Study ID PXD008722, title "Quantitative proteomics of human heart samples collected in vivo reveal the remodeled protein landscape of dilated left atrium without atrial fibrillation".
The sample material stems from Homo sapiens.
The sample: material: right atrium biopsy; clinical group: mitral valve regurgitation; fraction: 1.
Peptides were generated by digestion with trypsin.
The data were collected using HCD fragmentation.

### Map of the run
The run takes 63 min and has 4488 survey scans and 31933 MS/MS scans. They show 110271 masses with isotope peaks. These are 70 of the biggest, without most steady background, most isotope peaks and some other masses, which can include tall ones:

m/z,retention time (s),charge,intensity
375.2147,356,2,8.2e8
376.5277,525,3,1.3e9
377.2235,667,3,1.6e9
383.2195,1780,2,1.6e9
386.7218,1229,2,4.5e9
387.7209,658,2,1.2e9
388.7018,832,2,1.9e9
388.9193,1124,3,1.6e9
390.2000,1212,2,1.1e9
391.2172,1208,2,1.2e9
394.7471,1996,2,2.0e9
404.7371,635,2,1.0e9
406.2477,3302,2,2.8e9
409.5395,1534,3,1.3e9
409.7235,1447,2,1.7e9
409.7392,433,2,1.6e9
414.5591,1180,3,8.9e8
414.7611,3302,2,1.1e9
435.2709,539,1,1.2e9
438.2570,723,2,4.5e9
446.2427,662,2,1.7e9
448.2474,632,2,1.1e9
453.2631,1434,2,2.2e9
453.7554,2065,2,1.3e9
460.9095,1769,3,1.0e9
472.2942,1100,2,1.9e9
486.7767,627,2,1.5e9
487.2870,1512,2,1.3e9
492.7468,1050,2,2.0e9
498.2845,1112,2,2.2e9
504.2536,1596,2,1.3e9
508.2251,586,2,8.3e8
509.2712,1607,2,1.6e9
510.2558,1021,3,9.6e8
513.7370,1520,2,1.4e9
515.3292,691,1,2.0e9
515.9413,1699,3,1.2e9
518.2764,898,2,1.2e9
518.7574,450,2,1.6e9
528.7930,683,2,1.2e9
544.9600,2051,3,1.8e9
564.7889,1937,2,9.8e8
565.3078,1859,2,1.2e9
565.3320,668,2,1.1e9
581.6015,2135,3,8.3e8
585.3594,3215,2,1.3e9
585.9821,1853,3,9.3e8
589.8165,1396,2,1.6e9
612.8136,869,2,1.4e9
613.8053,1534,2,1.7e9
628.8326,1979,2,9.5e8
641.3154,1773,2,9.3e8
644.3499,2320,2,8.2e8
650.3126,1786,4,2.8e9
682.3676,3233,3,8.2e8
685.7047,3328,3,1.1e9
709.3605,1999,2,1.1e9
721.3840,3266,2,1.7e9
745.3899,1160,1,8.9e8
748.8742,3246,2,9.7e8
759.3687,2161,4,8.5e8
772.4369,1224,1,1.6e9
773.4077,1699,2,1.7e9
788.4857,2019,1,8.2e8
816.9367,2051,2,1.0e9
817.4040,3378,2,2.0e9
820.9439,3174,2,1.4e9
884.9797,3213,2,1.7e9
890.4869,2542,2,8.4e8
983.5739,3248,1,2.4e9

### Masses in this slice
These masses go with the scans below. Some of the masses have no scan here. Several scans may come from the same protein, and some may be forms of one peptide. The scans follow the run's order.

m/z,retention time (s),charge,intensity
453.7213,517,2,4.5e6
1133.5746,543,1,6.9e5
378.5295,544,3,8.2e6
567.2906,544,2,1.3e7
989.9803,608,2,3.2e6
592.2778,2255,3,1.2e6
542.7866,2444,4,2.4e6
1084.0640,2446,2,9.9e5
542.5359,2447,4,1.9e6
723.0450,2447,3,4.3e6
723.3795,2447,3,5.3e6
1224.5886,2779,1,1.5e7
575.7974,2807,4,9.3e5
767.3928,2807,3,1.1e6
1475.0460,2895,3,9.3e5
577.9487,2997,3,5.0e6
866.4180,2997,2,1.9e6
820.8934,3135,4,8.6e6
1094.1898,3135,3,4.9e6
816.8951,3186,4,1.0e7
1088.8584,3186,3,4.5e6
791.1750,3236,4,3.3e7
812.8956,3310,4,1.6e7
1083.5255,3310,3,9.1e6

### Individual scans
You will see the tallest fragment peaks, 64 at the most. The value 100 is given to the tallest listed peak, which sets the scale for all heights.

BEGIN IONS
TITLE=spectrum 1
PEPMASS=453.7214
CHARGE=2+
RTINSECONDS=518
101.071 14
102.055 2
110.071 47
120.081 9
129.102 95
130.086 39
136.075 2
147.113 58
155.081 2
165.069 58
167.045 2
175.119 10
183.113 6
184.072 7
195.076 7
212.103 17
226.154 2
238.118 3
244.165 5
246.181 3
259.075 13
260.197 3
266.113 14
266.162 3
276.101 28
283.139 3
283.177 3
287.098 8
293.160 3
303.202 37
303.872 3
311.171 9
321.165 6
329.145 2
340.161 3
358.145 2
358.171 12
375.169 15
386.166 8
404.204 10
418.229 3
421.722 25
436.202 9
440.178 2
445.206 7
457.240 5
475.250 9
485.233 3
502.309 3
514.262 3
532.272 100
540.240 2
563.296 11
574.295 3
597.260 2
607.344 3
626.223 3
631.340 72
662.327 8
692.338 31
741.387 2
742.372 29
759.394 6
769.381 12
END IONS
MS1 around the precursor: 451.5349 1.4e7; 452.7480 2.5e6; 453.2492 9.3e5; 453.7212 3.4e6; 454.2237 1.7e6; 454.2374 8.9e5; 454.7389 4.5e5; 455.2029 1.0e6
Ion assignments: 147.113 (y1) | 246.181 (y2) | 303.202 (y3) | 418.229 (y4) | 475.250 (y5) | 532.272 (y6) | 631.340 (y7) | 759.394 (y8) | 276.101 (b2) | 375.169 (b3) | 129.102 (y1-H2O) | 130.086 (y1-NH3) | 457.240 (y5-H2O) | 514.262 (y6-H2O) | 741.387 (y8-H2O) | 742.372 (y8-NH3) | 212.103 (b2-CH4SO) | 259.075 (b2-NH3) | 311.171 (b3-CH4SO) | 358.145 (b3-NH3) | 540.240 (b6-CH4SO) | 597.260 (b7-CH4SO) | 421.722 (p-CH4SO²⁺) | 445.206 (p-NH3²⁺) | 287.098 (internal-GGDG) | 329.145 (internal-VGGD) | 101.071 (imm(Q))
What it could be:
- M[Oxidation]QVGGDGVK 0.99

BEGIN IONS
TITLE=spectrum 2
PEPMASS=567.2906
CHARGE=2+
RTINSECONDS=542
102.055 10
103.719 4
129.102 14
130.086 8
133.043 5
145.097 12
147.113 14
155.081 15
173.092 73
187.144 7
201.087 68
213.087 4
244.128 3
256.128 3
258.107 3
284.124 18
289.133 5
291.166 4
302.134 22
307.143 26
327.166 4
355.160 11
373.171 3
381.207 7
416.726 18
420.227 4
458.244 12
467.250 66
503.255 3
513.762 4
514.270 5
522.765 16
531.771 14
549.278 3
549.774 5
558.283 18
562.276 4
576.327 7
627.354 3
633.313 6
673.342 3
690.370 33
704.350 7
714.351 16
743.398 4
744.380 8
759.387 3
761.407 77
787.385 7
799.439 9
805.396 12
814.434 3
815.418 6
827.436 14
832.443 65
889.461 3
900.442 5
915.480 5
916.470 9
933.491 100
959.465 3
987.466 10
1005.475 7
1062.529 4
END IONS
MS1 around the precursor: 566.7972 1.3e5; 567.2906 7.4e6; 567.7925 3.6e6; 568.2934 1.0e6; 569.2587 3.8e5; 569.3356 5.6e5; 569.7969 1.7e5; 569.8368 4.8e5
Ion assignments: 147.113 (y1) | 307.143 (y2) | 420.227 (y3) | 576.327 (y4) | 690.370 (y5) | 761.407 (y6) | 381.207 (y6²⁺) | 832.443 (y7) | 416.726 (y7²⁺) | 933.491 (y8) | 467.250 (y8²⁺) | 1062.529 (y9) | 531.771 (y9²⁺) | 201.087 (b2) | 302.134 (b3) | 373.171 (b4) | 714.351 (b7) | 827.436 (b8) | 987.466 (b9) | 129.102 (y1-H2O) | 130.086 (y1-NH3) | 289.133 (y2-H2O) | 673.342 (y5-NH3) | 744.380 (y6-NH3) | 815.418 (y7-NH3) | 915.480 (y8-H2O) | 916.470 (y8-NH3) | 458.244 (y8-H2O²⁺) | 522.765 (y9-H2O²⁺) | 284.124 (b3-H2O) | 355.160 (b4-H2O) | 173.092 (a2) | 799.439 (a8) | 959.465 (a9) | 558.283 (p-H2O²⁺) | 244.128 (internal-TAA) | 102.055 (imm(E)) | 133.043 (imm(C(cam)))
What it could be:
- AETAANRIC[Carbamidomethyl]K 0.99

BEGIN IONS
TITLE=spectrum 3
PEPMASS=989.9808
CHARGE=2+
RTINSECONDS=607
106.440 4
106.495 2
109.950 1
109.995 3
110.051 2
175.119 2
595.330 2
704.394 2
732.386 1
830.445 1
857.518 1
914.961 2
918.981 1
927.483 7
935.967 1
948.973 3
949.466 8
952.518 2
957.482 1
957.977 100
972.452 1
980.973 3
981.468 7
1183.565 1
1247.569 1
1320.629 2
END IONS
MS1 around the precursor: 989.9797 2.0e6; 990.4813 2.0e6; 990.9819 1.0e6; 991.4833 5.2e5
Ion assignments: 175.119 (y1) | 1247.569 (y11) | 595.330 (b5) | 732.386 (b6) | 1183.565 (y11-CH4SO) | 1320.629 (y12-CH4SO) | 704.394 (a6) | 957.977 (p-CH4SO²⁺) | 980.973 (p-H2O²⁺) | 981.468 (p-NH3²⁺)
What it could be:
- HLTSRHPEAEM[Oxidation]AQNSVR 0.60
- anything else 0.40

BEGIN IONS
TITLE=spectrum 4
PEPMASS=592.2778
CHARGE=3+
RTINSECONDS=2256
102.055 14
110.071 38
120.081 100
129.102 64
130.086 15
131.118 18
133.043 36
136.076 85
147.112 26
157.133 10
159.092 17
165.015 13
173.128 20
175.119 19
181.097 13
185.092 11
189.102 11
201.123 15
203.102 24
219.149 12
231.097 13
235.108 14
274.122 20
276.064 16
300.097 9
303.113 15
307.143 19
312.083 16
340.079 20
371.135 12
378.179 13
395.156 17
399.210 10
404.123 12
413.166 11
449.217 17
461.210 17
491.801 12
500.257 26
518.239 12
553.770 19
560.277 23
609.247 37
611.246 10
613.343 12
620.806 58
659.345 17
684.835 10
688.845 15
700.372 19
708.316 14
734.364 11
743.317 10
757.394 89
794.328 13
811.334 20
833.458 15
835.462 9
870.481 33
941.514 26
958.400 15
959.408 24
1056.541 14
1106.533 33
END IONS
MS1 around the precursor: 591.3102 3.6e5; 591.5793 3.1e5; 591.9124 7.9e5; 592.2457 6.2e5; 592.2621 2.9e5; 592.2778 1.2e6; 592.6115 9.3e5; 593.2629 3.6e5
Ion assignments: 175.119 (y1) | 399.210 (y3) | 500.257 (y4) | 613.343 (y5) | 700.372 (y6) | 757.394 (y7) | 870.481 (y8) | 941.514 (y9) | 1056.541 (y10) | 274.122 (b2) | 620.806 (y11-H2O²⁺) | 684.835 (y12-H2O²⁺) | 371.135 (b3-H2O) | 404.123 (internal-C[Carbamidomethyl]DQ) | 110.071 (imm(H)) | 133.043 (imm(C(cam))) | 159.092 (imm(W))
What it could be:
- IC[Carbamidomethyl]DQW[Oxidation]DALGSLTHSR 0.70
- anything else 0.30

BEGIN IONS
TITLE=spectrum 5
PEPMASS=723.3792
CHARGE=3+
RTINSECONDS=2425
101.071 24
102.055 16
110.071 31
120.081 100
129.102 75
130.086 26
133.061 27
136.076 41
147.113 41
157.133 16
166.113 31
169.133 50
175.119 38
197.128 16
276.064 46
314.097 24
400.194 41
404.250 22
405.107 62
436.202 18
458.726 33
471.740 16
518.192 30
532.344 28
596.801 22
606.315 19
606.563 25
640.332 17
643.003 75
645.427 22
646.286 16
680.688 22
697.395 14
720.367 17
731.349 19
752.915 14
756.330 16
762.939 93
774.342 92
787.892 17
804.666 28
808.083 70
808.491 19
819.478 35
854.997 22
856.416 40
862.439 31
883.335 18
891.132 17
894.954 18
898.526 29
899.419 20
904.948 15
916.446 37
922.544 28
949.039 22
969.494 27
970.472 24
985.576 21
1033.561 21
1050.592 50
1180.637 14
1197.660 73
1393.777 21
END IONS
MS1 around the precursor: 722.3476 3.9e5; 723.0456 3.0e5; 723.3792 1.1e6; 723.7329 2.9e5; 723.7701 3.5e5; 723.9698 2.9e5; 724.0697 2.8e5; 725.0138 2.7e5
Ion assignments: 147.113 (y1) | 404.250 (y4) | 532.344 (y5) | 645.427 (y6) | 808.491 (y7) | 1050.592 (y10) | 1197.660 (y11) | 1393.777 (y13) | 697.395 (y13²⁺) | 276.064 (b2) | 405.107 (b3) | 518.192 (b4) | 646.286 (b5) | 774.342 (b6) | 436.202 (b7²⁺) | 970.472 (b8) | 129.102 (y1-H2O) | 130.086 (y1-NH3) | 1033.561 (y10-NH3) | 1180.637 (y11-NH3) | 752.915 (y14-NH3²⁺) | 756.330 (b6-H2O) | 169.133 (internal-PV-CO) | 197.128 (internal-PV) | 101.071 (imm(Q)) | 102.055 (imm(E)) | 120.081 (imm(F)) | 136.076 (imm(Y))
What it could be:
- DC[Carbamidomethyl]EIKQPVFGANYIKGTVK via the M+1 peak 0.99

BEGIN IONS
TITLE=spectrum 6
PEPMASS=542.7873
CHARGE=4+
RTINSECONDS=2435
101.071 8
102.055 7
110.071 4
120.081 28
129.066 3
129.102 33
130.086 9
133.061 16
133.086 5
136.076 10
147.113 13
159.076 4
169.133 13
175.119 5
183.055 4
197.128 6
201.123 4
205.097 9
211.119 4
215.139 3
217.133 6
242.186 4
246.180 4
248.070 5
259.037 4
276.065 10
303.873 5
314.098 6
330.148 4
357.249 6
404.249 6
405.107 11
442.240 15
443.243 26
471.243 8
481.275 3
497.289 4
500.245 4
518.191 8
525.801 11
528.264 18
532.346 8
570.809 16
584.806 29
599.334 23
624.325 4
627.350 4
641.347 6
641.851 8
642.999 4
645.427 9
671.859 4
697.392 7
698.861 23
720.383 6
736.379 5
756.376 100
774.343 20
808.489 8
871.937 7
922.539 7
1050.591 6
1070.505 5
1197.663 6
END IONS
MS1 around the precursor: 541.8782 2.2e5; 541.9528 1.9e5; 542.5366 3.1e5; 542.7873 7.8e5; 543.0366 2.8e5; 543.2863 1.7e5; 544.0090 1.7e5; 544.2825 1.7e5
Ion assignments: 147.113 (y1) | 246.180 (y2) | 404.249 (y4) | 532.346 (y5) | 645.427 (y6) | 808.489 (y7) | 922.539 (y8) | 497.289 (y9²⁺) | 1050.591 (y10) | 525.801 (y10²⁺) | 1197.663 (y11) | 599.334 (y11²⁺) | 697.392 (y13²⁺) | 276.065 (b2) | 405.107 (b3) | 518.191 (b4) | 774.343 (b6) | 129.102 (y1-H2O) | 130.086 (y1-NH3) | 248.070 (a2) | 101.071 (imm(Q)) | 102.055 (imm(E)) | 120.081 (imm(F)) | 136.076 (imm(Y))
What it could be:
- DC[Carbamidomethyl]EIKQPVFGANYIKGTVK via the M+1 peak 0.99

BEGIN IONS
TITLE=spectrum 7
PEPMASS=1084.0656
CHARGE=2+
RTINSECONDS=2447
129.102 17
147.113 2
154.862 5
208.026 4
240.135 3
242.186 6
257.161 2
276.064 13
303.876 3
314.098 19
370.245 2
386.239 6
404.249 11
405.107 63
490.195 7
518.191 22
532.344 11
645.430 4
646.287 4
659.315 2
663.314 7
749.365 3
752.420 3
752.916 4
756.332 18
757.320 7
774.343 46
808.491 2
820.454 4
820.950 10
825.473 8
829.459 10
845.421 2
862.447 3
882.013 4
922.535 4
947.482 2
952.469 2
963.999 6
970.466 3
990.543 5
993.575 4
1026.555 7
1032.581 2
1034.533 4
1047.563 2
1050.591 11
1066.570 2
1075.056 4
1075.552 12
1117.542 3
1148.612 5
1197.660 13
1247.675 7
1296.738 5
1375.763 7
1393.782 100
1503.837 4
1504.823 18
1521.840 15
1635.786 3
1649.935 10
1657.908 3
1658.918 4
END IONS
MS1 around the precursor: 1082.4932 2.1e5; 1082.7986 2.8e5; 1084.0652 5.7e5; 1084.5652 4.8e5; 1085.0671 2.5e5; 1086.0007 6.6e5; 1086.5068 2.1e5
Ion assignments: 147.113 (y1) | 404.249 (y4) | 532.344 (y5) | 645.430 (y6) | 808.491 (y7) | 922.535 (y8) | 993.575 (y9) | 1050.591 (y10) | 1197.660 (y11) | 1296.738 (y12) | 1393.782 (y13) | 1521.840 (y14) | 1649.935 (y15) | 825.473 (y15²⁺) | 882.013 (y16²⁺) | 1026.555 (y18²⁺) | 276.064 (b2) | 405.107 (b3) | 518.191 (b4) | 646.287 (b5) | 774.343 (b6) | 970.466 (b8) | 1117.542 (b9) | 1635.786 (b14) | 129.102 (y1-H2O) | 386.239 (y4-H2O) | 1032.581 (y10-H2O) | 1375.763 (y13-H2O) | 1503.837 (y14-H2O) | 1504.823 (y14-NH3) | 752.420 (y14-H2O²⁺) | 752.916 (y14-NH3²⁺) | 756.332 (b6-H2O) | 757.320 (b6-NH3) | 490.195 (a4) | 1075.056 (p-H2O²⁺) | 1075.552 (p-NH3²⁺) | 242.186 (internal-IK) | 257.161 (internal-KQ) | 370.245 (internal-IKQ)
What it could be:
- DC[Carbamidomethyl]EIKQPVFGANYIKGTVK 0.99

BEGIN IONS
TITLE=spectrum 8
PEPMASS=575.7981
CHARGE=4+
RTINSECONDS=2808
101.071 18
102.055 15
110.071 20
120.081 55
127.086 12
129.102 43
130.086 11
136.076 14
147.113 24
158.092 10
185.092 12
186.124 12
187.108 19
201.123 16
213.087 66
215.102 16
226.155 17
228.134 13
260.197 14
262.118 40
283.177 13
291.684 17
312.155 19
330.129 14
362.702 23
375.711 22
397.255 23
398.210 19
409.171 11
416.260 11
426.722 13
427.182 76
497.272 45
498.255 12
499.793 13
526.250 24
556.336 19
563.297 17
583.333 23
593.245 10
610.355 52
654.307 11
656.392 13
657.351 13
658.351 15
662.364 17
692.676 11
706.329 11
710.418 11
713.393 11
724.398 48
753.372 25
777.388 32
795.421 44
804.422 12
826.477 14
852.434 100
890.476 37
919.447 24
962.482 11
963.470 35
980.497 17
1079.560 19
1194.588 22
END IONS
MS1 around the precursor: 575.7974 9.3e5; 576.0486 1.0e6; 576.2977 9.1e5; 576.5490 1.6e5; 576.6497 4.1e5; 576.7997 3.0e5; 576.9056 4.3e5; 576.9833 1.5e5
Ion assignments: 147.113 (y1) | 260.197 (y2) | 397.255 (y3) | 583.333 (y4) | 398.210 (y6²⁺) | 852.434 (y7) | 426.722 (y7²⁺) | 980.497 (y8) | 1079.560 (y9) | 1194.588 (y10) | 283.177 (b3) | 497.272 (b5) | 610.355 (b6) | 724.398 (b7) | 362.702 (b7²⁺) | 129.102 (y1-H2O) | 130.086 (y1-NH3) | 962.482 (y8-H2O) | 963.470 (y8-NH3) | 127.086 (a2) | 185.092 (internal-PD-CO) | 187.108 (internal-VD-CO) | 213.087 (internal-PD) | 215.102 (internal-VD) | 226.155 (internal-PK) | 228.134 (internal-IN) | 312.155 (internal-PDV) | 330.129 (internal-DVD) | 427.182 (internal-PDVD) | 526.250 (internal-PDVDV) | 654.307 (internal-PDVDVQ) | 101.071 (imm(Q)) | 110.071 (imm(H))
What it could be:
- GPKVDINAPDVDVQGPDWHLK 0.99

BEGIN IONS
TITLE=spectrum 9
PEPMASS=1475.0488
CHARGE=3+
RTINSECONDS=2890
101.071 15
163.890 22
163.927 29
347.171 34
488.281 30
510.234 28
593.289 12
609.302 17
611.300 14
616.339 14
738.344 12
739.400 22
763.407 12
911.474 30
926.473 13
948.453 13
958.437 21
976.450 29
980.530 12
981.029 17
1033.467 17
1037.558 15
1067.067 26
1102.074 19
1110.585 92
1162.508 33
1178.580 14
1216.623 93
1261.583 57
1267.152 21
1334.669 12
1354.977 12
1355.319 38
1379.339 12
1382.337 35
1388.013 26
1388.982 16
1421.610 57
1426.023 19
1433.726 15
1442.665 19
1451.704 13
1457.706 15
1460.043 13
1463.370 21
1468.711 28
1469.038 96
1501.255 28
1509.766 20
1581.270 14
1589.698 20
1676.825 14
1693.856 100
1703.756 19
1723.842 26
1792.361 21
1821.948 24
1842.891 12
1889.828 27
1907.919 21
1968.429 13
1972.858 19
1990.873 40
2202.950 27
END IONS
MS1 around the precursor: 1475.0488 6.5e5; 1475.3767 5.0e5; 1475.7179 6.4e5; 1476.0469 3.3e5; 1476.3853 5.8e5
Ion assignments: 488.281 (y4) | 616.339 (y5) | 763.407 (y6) | 926.473 (y7) | 1509.766 (y13) | 1693.856 (y15) | 1821.948 (y16) | 911.474 (y16²⁺) | 1067.067 (y19²⁺) | 1110.585 (y20²⁺) | 1216.623 (y22²⁺) | 1267.152 (y23²⁺) | 1501.255 (y27²⁺) | 1581.270 (y28²⁺) | 1723.842 (y31²⁺) | 1792.361 (y32²⁺) | 1842.891 (y33²⁺) | 347.171 (b3) | 510.234 (b4) | 609.302 (b5) | 738.344 (b6) | 976.450 (b8) | 1033.467 (b9) | 1162.508 (b10) | 1261.583 (b11) | 1421.610 (b12) | 1589.698 (b14) | 1703.756 (b15) | 1889.828 (b16) | 1990.873 (b17) | 2202.950 (b19) | 1676.825 (y15-NH3) | 1102.074 (y20-NH3²⁺) | 958.437 (b8-H2O) | 1972.858 (b17-H2O) | 948.453 (a8) | 1468.711 (p-H2O³⁺) | 1469.038 (p-NH3³⁺) | 611.300 (internal-PDSPTI) | 101.071 (imm(Q))
What it could be:
- AFQYVETHGEVC[Carbamidomethyl]PANWTPDSPTIKPSPAASKEYFQKVNQ via the M+1 peak 0.99

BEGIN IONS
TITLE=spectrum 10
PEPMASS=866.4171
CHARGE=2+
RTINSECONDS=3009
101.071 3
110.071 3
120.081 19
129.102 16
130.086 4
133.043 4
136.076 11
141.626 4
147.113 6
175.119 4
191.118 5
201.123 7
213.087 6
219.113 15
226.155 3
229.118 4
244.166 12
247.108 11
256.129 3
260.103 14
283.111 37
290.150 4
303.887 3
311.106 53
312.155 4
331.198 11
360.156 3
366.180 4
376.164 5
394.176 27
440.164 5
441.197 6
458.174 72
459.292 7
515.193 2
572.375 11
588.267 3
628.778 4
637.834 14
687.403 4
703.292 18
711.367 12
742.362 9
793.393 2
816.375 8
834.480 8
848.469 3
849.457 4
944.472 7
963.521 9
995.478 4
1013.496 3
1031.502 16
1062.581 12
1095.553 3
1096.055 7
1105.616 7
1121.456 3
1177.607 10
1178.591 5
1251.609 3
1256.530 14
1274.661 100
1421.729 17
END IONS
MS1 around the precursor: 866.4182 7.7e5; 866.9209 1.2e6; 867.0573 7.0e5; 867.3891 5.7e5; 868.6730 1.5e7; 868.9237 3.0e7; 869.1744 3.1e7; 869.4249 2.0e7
Ion assignments: 147.113 (y1) | 244.166 (y2) | 331.198 (y3) | 459.292 (y4) | 572.375 (y5) | 687.403 (y6) | 963.521 (y8) | 1062.581 (y9) | 1177.607 (y10) | 1274.661 (y11) | 637.834 (y11²⁺) | 1421.729 (y12) | 711.367 (y12²⁺) | 311.106 (b2) | 458.174 (b3) | 129.102 (y1-H2O) | 130.086 (y1-NH3) | 226.155 (y2-H2O) | 247.108 (b2-CH4SO) | 394.176 (b3-CH4SO) | 440.164 (b3-H2O) | 283.111 (a2) | 201.123 (internal-VE-CO) | 213.087 (internal-PD) | 229.118 (internal-VE) | 312.155 (internal-PDV) | 360.156 (internal-FPD) | 441.197 (internal-PDVE) | 588.267 (internal-PDVEF) | 703.292 (internal-PDVEFD) | 120.081 (imm(F)) | 136.076 (imm(Y))
What it could be:
- M[Oxidation]YFPDVEFDIKSPK 0.99

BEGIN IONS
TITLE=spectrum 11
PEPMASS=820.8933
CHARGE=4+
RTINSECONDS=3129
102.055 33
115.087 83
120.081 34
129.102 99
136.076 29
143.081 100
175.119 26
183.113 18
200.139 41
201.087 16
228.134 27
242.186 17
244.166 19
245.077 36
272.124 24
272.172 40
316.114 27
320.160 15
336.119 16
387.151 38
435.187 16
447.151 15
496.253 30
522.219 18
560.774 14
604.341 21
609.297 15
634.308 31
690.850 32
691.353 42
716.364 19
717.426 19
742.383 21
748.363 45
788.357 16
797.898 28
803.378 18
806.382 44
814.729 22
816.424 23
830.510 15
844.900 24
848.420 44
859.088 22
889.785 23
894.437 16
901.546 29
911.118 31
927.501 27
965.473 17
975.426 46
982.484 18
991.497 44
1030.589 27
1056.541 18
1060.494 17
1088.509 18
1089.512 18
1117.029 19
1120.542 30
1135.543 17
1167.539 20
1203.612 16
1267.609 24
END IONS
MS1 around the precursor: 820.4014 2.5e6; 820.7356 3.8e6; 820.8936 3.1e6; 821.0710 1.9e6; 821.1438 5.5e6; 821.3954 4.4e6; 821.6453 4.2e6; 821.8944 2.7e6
Ion assignments: 175.119 (y1) | 691.353 (y6) | 806.382 (y7) | 991.497 (y9) | 496.253 (y9²⁺) | 1120.542 (y10) | 560.774 (y10²⁺) | 1267.609 (y11) | 634.308 (y11²⁺) | 690.850 (y12²⁺) | 748.363 (y13²⁺) | 797.898 (y14²⁺) | 848.420 (y15²⁺) | 1167.539 (y20²⁺) | 859.088 (y22³⁺) | 911.118 (y24³⁺) | 965.473 (y25³⁺) | 143.081 (b2) | 272.124 (b3) | 387.151 (b4) | 742.383 (y7-CH4SO) | 927.501 (y9-CH4SO) | 1056.541 (y10-CH4SO) | 1203.612 (y11-CH4SO) | 716.364 (y13-CH4SO²⁺) | 816.424 (y15-CH4SO²⁺) | 1135.543 (y20-CH4SO²⁺) | 115.087 (a2) | 200.139 (internal-VQ-CO) | 201.087 (internal-AE) | 228.134 (internal-VQ) | 242.186 (internal-IK) | 245.077 (internal-ED) | 316.114 (internal-AED) | 320.160 (internal-YGV) | 336.119 (internal-DYG) | 435.187 (internal-DYGV) | 102.055 (imm(E)) | 120.081 (imm(F)) | 136.076 (imm(Y))
What it could be:
- AAEDYGVIKTDM[Oxidation]FQTVDLFEGKDM[Oxidation]AAVQR 0.99

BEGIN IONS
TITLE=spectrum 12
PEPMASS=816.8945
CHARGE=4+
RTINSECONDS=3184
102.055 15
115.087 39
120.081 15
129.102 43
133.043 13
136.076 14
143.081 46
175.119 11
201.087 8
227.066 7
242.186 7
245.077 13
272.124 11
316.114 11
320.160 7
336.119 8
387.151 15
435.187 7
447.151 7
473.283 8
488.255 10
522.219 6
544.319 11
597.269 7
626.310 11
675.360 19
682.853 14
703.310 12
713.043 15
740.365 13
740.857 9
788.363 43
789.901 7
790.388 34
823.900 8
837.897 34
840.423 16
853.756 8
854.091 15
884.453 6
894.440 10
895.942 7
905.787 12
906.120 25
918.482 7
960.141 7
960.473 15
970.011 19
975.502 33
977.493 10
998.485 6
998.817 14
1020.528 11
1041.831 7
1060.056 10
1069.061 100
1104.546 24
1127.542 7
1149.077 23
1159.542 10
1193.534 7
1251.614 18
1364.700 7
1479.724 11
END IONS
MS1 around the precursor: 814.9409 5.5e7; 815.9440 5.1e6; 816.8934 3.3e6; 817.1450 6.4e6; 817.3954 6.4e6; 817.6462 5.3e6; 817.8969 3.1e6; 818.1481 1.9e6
Relative to scan 11, the neutral mass is about 16.00 Da lighter. The peaks in common include scan 11's b2, b3, b4 and y1. Moved by the same mass, divided by the ion's charge: scan 11's y6 to 675.360, y7 to 790.388, y9 to 975.502, y9²⁺ to 488.255, y10 to 1104.546.
Ion assignments: 175.119 (y1) | 473.283 (y4) | 544.319 (y5) | 675.360 (y6) | 790.388 (y7) | 918.482 (y8) | 975.502 (y9) | 488.255 (y9²⁺) | 1104.546 (y10) | 1251.614 (y11) | 626.310 (y11²⁺) | 1364.700 (y12) | 682.853 (y12²⁺) | 1479.724 (y13) | 740.365 (y13²⁺) | 789.901 (y14²⁺) | 840.423 (y15²⁺) | 1159.542 (y20²⁺) | 853.756 (y22³⁺) | 905.787 (y24³⁺) | 960.141 (y25³⁺) | 998.485 (y26³⁺) | 143.081 (b2) | 272.124 (b3) | 387.151 (b4) | 895.942 (y16-NH3²⁺) | 1127.542 (y20-CH4SO²⁺) | 115.087 (a2) | 201.087 (internal-AE) | 227.066 (internal-ED-H2O) | 242.186 (internal-IK) | 245.077 (internal-ED) | 316.114 (internal-AED) | 320.160 (internal-YGV) | 336.119 (internal-DYG) | 435.187 (internal-DYGV) | 102.055 (imm(E)) | 120.081 (imm(F)) | 136.076 (imm(Y)) | 854.091 (y22³⁺ 13C) | 906.120 (y24³⁺ 13C) | 960.473 (y25³⁺ 13C) | 998.817 (y26³⁺ 13C)
What it could be:
- AAEDYGVIKTDM[Oxidation]FQTVDLFEGKDMAAVQR 0.99

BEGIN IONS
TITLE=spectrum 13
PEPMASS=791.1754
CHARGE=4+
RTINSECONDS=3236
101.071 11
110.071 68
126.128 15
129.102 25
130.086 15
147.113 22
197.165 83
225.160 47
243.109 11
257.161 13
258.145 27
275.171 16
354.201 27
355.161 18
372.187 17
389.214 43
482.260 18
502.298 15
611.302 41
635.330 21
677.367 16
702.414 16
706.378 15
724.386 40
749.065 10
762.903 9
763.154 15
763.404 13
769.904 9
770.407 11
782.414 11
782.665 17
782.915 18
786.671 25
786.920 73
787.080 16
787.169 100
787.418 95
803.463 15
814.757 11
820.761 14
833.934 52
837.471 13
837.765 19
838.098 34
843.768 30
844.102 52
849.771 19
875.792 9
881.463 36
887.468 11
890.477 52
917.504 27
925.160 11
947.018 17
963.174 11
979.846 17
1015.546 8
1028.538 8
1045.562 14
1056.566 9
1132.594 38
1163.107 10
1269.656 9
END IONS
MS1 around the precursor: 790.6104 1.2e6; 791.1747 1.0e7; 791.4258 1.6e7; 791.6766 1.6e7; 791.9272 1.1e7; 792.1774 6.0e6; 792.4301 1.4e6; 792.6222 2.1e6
Ion assignments: no ion series assigned
What it could be: no confident match

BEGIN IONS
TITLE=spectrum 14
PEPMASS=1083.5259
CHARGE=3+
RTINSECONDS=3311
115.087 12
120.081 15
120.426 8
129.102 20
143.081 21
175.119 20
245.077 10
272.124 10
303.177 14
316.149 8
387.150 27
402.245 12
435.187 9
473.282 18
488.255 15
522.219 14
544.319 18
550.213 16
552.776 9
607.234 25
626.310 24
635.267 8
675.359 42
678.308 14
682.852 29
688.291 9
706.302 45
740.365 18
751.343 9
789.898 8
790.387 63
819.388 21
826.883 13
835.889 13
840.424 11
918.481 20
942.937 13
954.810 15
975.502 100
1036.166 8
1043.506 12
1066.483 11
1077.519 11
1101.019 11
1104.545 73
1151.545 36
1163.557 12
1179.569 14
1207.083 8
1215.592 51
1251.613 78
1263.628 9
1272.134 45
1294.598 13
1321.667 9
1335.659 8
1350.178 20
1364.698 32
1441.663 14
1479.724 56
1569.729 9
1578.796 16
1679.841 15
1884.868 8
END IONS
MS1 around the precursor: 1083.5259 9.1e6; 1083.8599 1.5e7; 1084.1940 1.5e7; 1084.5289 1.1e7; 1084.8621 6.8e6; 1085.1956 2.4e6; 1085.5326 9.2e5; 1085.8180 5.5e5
Relative to scan 12, this peptide measures about 15.99 Da lighter. The peaks in common include that scan's y11, y11²⁺, y12, y12²⁺, y13, y13²⁺, y14²⁺ and y15²⁺. Moved by the same mass, divided by the ion's charge: that scan's y20²⁺ to 1151.545.
Ion assignments: 175.119 (y1) | 303.177 (y2) | 402.245 (y3) | 473.282 (y4) | 544.319 (y5) | 675.359 (y6) | 790.387 (y7) | 918.481 (y8) | 975.502 (y9) | 488.255 (y9²⁺) | 1104.545 (y10) | 552.776 (y10²⁺) | 1251.613 (y11) | 626.310 (y11²⁺) | 1364.698 (y12) | 682.852 (y12²⁺) | 1479.724 (y13) | 740.365 (y13²⁺) | 1578.796 (y14) | 789.898 (y14²⁺) | 1679.841 (y15) | 840.424 (y15²⁺) | 1043.506 (y18²⁺) | 1101.019 (y19²⁺) | 1151.545 (y20²⁺) | 1215.592 (y21²⁺) | 1272.134 (y22²⁺) | 1321.667 (y23²⁺) | 1350.178 (y24²⁺) | 1036.166 (y27³⁺) | 143.081 (b2) | 272.124 (b3) | 387.150 (b4) | 550.213 (b5) | 607.234 (b6) | 706.302 (b7) | 819.388 (b8) | 1163.557 (b11) | 1294.598 (b12) | 1441.663 (b13) | 1569.729 (b14) | 835.889 (b15²⁺) | 1884.868 (b17) | 942.937 (b17²⁺) | 1207.083 (y21-NH3²⁺) | 1263.628 (y22-NH3²⁺) | 688.291 (b7-H2O) | 826.883 (b15-H2O²⁺) | 115.087 (a2) | 522.219 (a5) | 678.308 (a7) | 1077.519 (p-H2O³⁺) | 245.077 (internal-ED) | 316.149 (internal-TVD) | 435.187 (internal-DYGV) | 120.081 (imm(F))
What it could be:
- AAEDYGVIKTDMFQTVDLFEGKDMAAVQR 0.99

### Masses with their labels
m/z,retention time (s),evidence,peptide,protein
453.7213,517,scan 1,M[Oxidation]QVGGDGVK,AHNAK
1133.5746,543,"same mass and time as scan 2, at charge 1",AETAANRIC[Carbamidomethyl]K,ACTN4 (or a close relative)
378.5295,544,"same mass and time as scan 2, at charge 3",AETAANRIC[Carbamidomethyl]K,ACTN4 (or a close relative)
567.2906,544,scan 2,AETAANRIC[Carbamidomethyl]K,ACTN4 (or a close relative)
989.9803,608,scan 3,HLTSRHPEAEM[Oxidation]AQNSVR (uncertain),"JUP, if the peptide is right"
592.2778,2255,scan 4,IC[Carbamidomethyl]DQW[Oxidation]DALGSLTHSR (uncertain),"ACTN4, if the peptide is right"
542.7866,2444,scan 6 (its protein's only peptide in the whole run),DC[Carbamidomethyl]EIKQPVFGANYIKGTVK via the M+1 peak,WBP2 (rests on one peptide)
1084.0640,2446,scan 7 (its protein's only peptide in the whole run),DC[Carbamidomethyl]EIKQPVFGANYIKGTVK,WBP2 (rests on one peptide)
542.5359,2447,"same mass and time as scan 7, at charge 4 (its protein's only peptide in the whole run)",DC[Carbamidomethyl]EIKQPVFGANYIKGTVK,WBP2 (rests on one peptide)
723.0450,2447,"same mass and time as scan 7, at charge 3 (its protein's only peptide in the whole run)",DC[Carbamidomethyl]EIKQPVFGANYIKGTVK,WBP2 (rests on one peptide)
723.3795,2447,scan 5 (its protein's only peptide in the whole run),DC[Carbamidomethyl]EIKQPVFGANYIKGTVK via the M+1 peak,WBP2 (rests on one peptide)
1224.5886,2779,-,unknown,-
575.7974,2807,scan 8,GPKVDINAPDVDVQGPDWHLK,AHNAK
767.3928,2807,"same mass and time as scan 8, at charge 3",GPKVDINAPDVDVQGPDWHLK,AHNAK
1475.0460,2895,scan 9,AFQYVETHGEVC[Carbamidomethyl]PANWTPDSPTIKPSPAASKEYFQKVNQ via the M+1 peak,PRDX3
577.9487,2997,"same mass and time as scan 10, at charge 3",M[Oxidation]YFPDVEFDIKSPK,AHNAK
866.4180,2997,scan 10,M[Oxidation]YFPDVEFDIKSPK,AHNAK
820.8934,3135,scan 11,AAEDYGVIKTDM[Oxidation]FQTVDLFEGKDM[Oxidation]AAVQR,TAGLN
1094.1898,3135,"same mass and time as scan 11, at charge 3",AAEDYGVIKTDM[Oxidation]FQTVDLFEGKDM[Oxidation]AAVQR,TAGLN
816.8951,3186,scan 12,AAEDYGVIKTDM[Oxidation]FQTVDLFEGKDMAAVQR,TAGLN
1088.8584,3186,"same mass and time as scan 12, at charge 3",AAEDYGVIKTDM[Oxidation]FQTVDLFEGKDMAAVQR,TAGLN
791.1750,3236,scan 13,unknown,-
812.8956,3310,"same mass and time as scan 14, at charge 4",AAEDYGVIKTDMFQTVDLFEGKDMAAVQR,TAGLN
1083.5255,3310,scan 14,AAEDYGVIKTDMFQTVDLFEGKDMAAVQR,TAGLN

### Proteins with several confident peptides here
- Scans 1, 8 and 10: 3 peptides of Neuroblast differentiation-associated protein AHNAK (AHNAK, Q09666). These scans cover residues 3129-3149, 5088-5101 and 5338-5346 of its 5890 residues.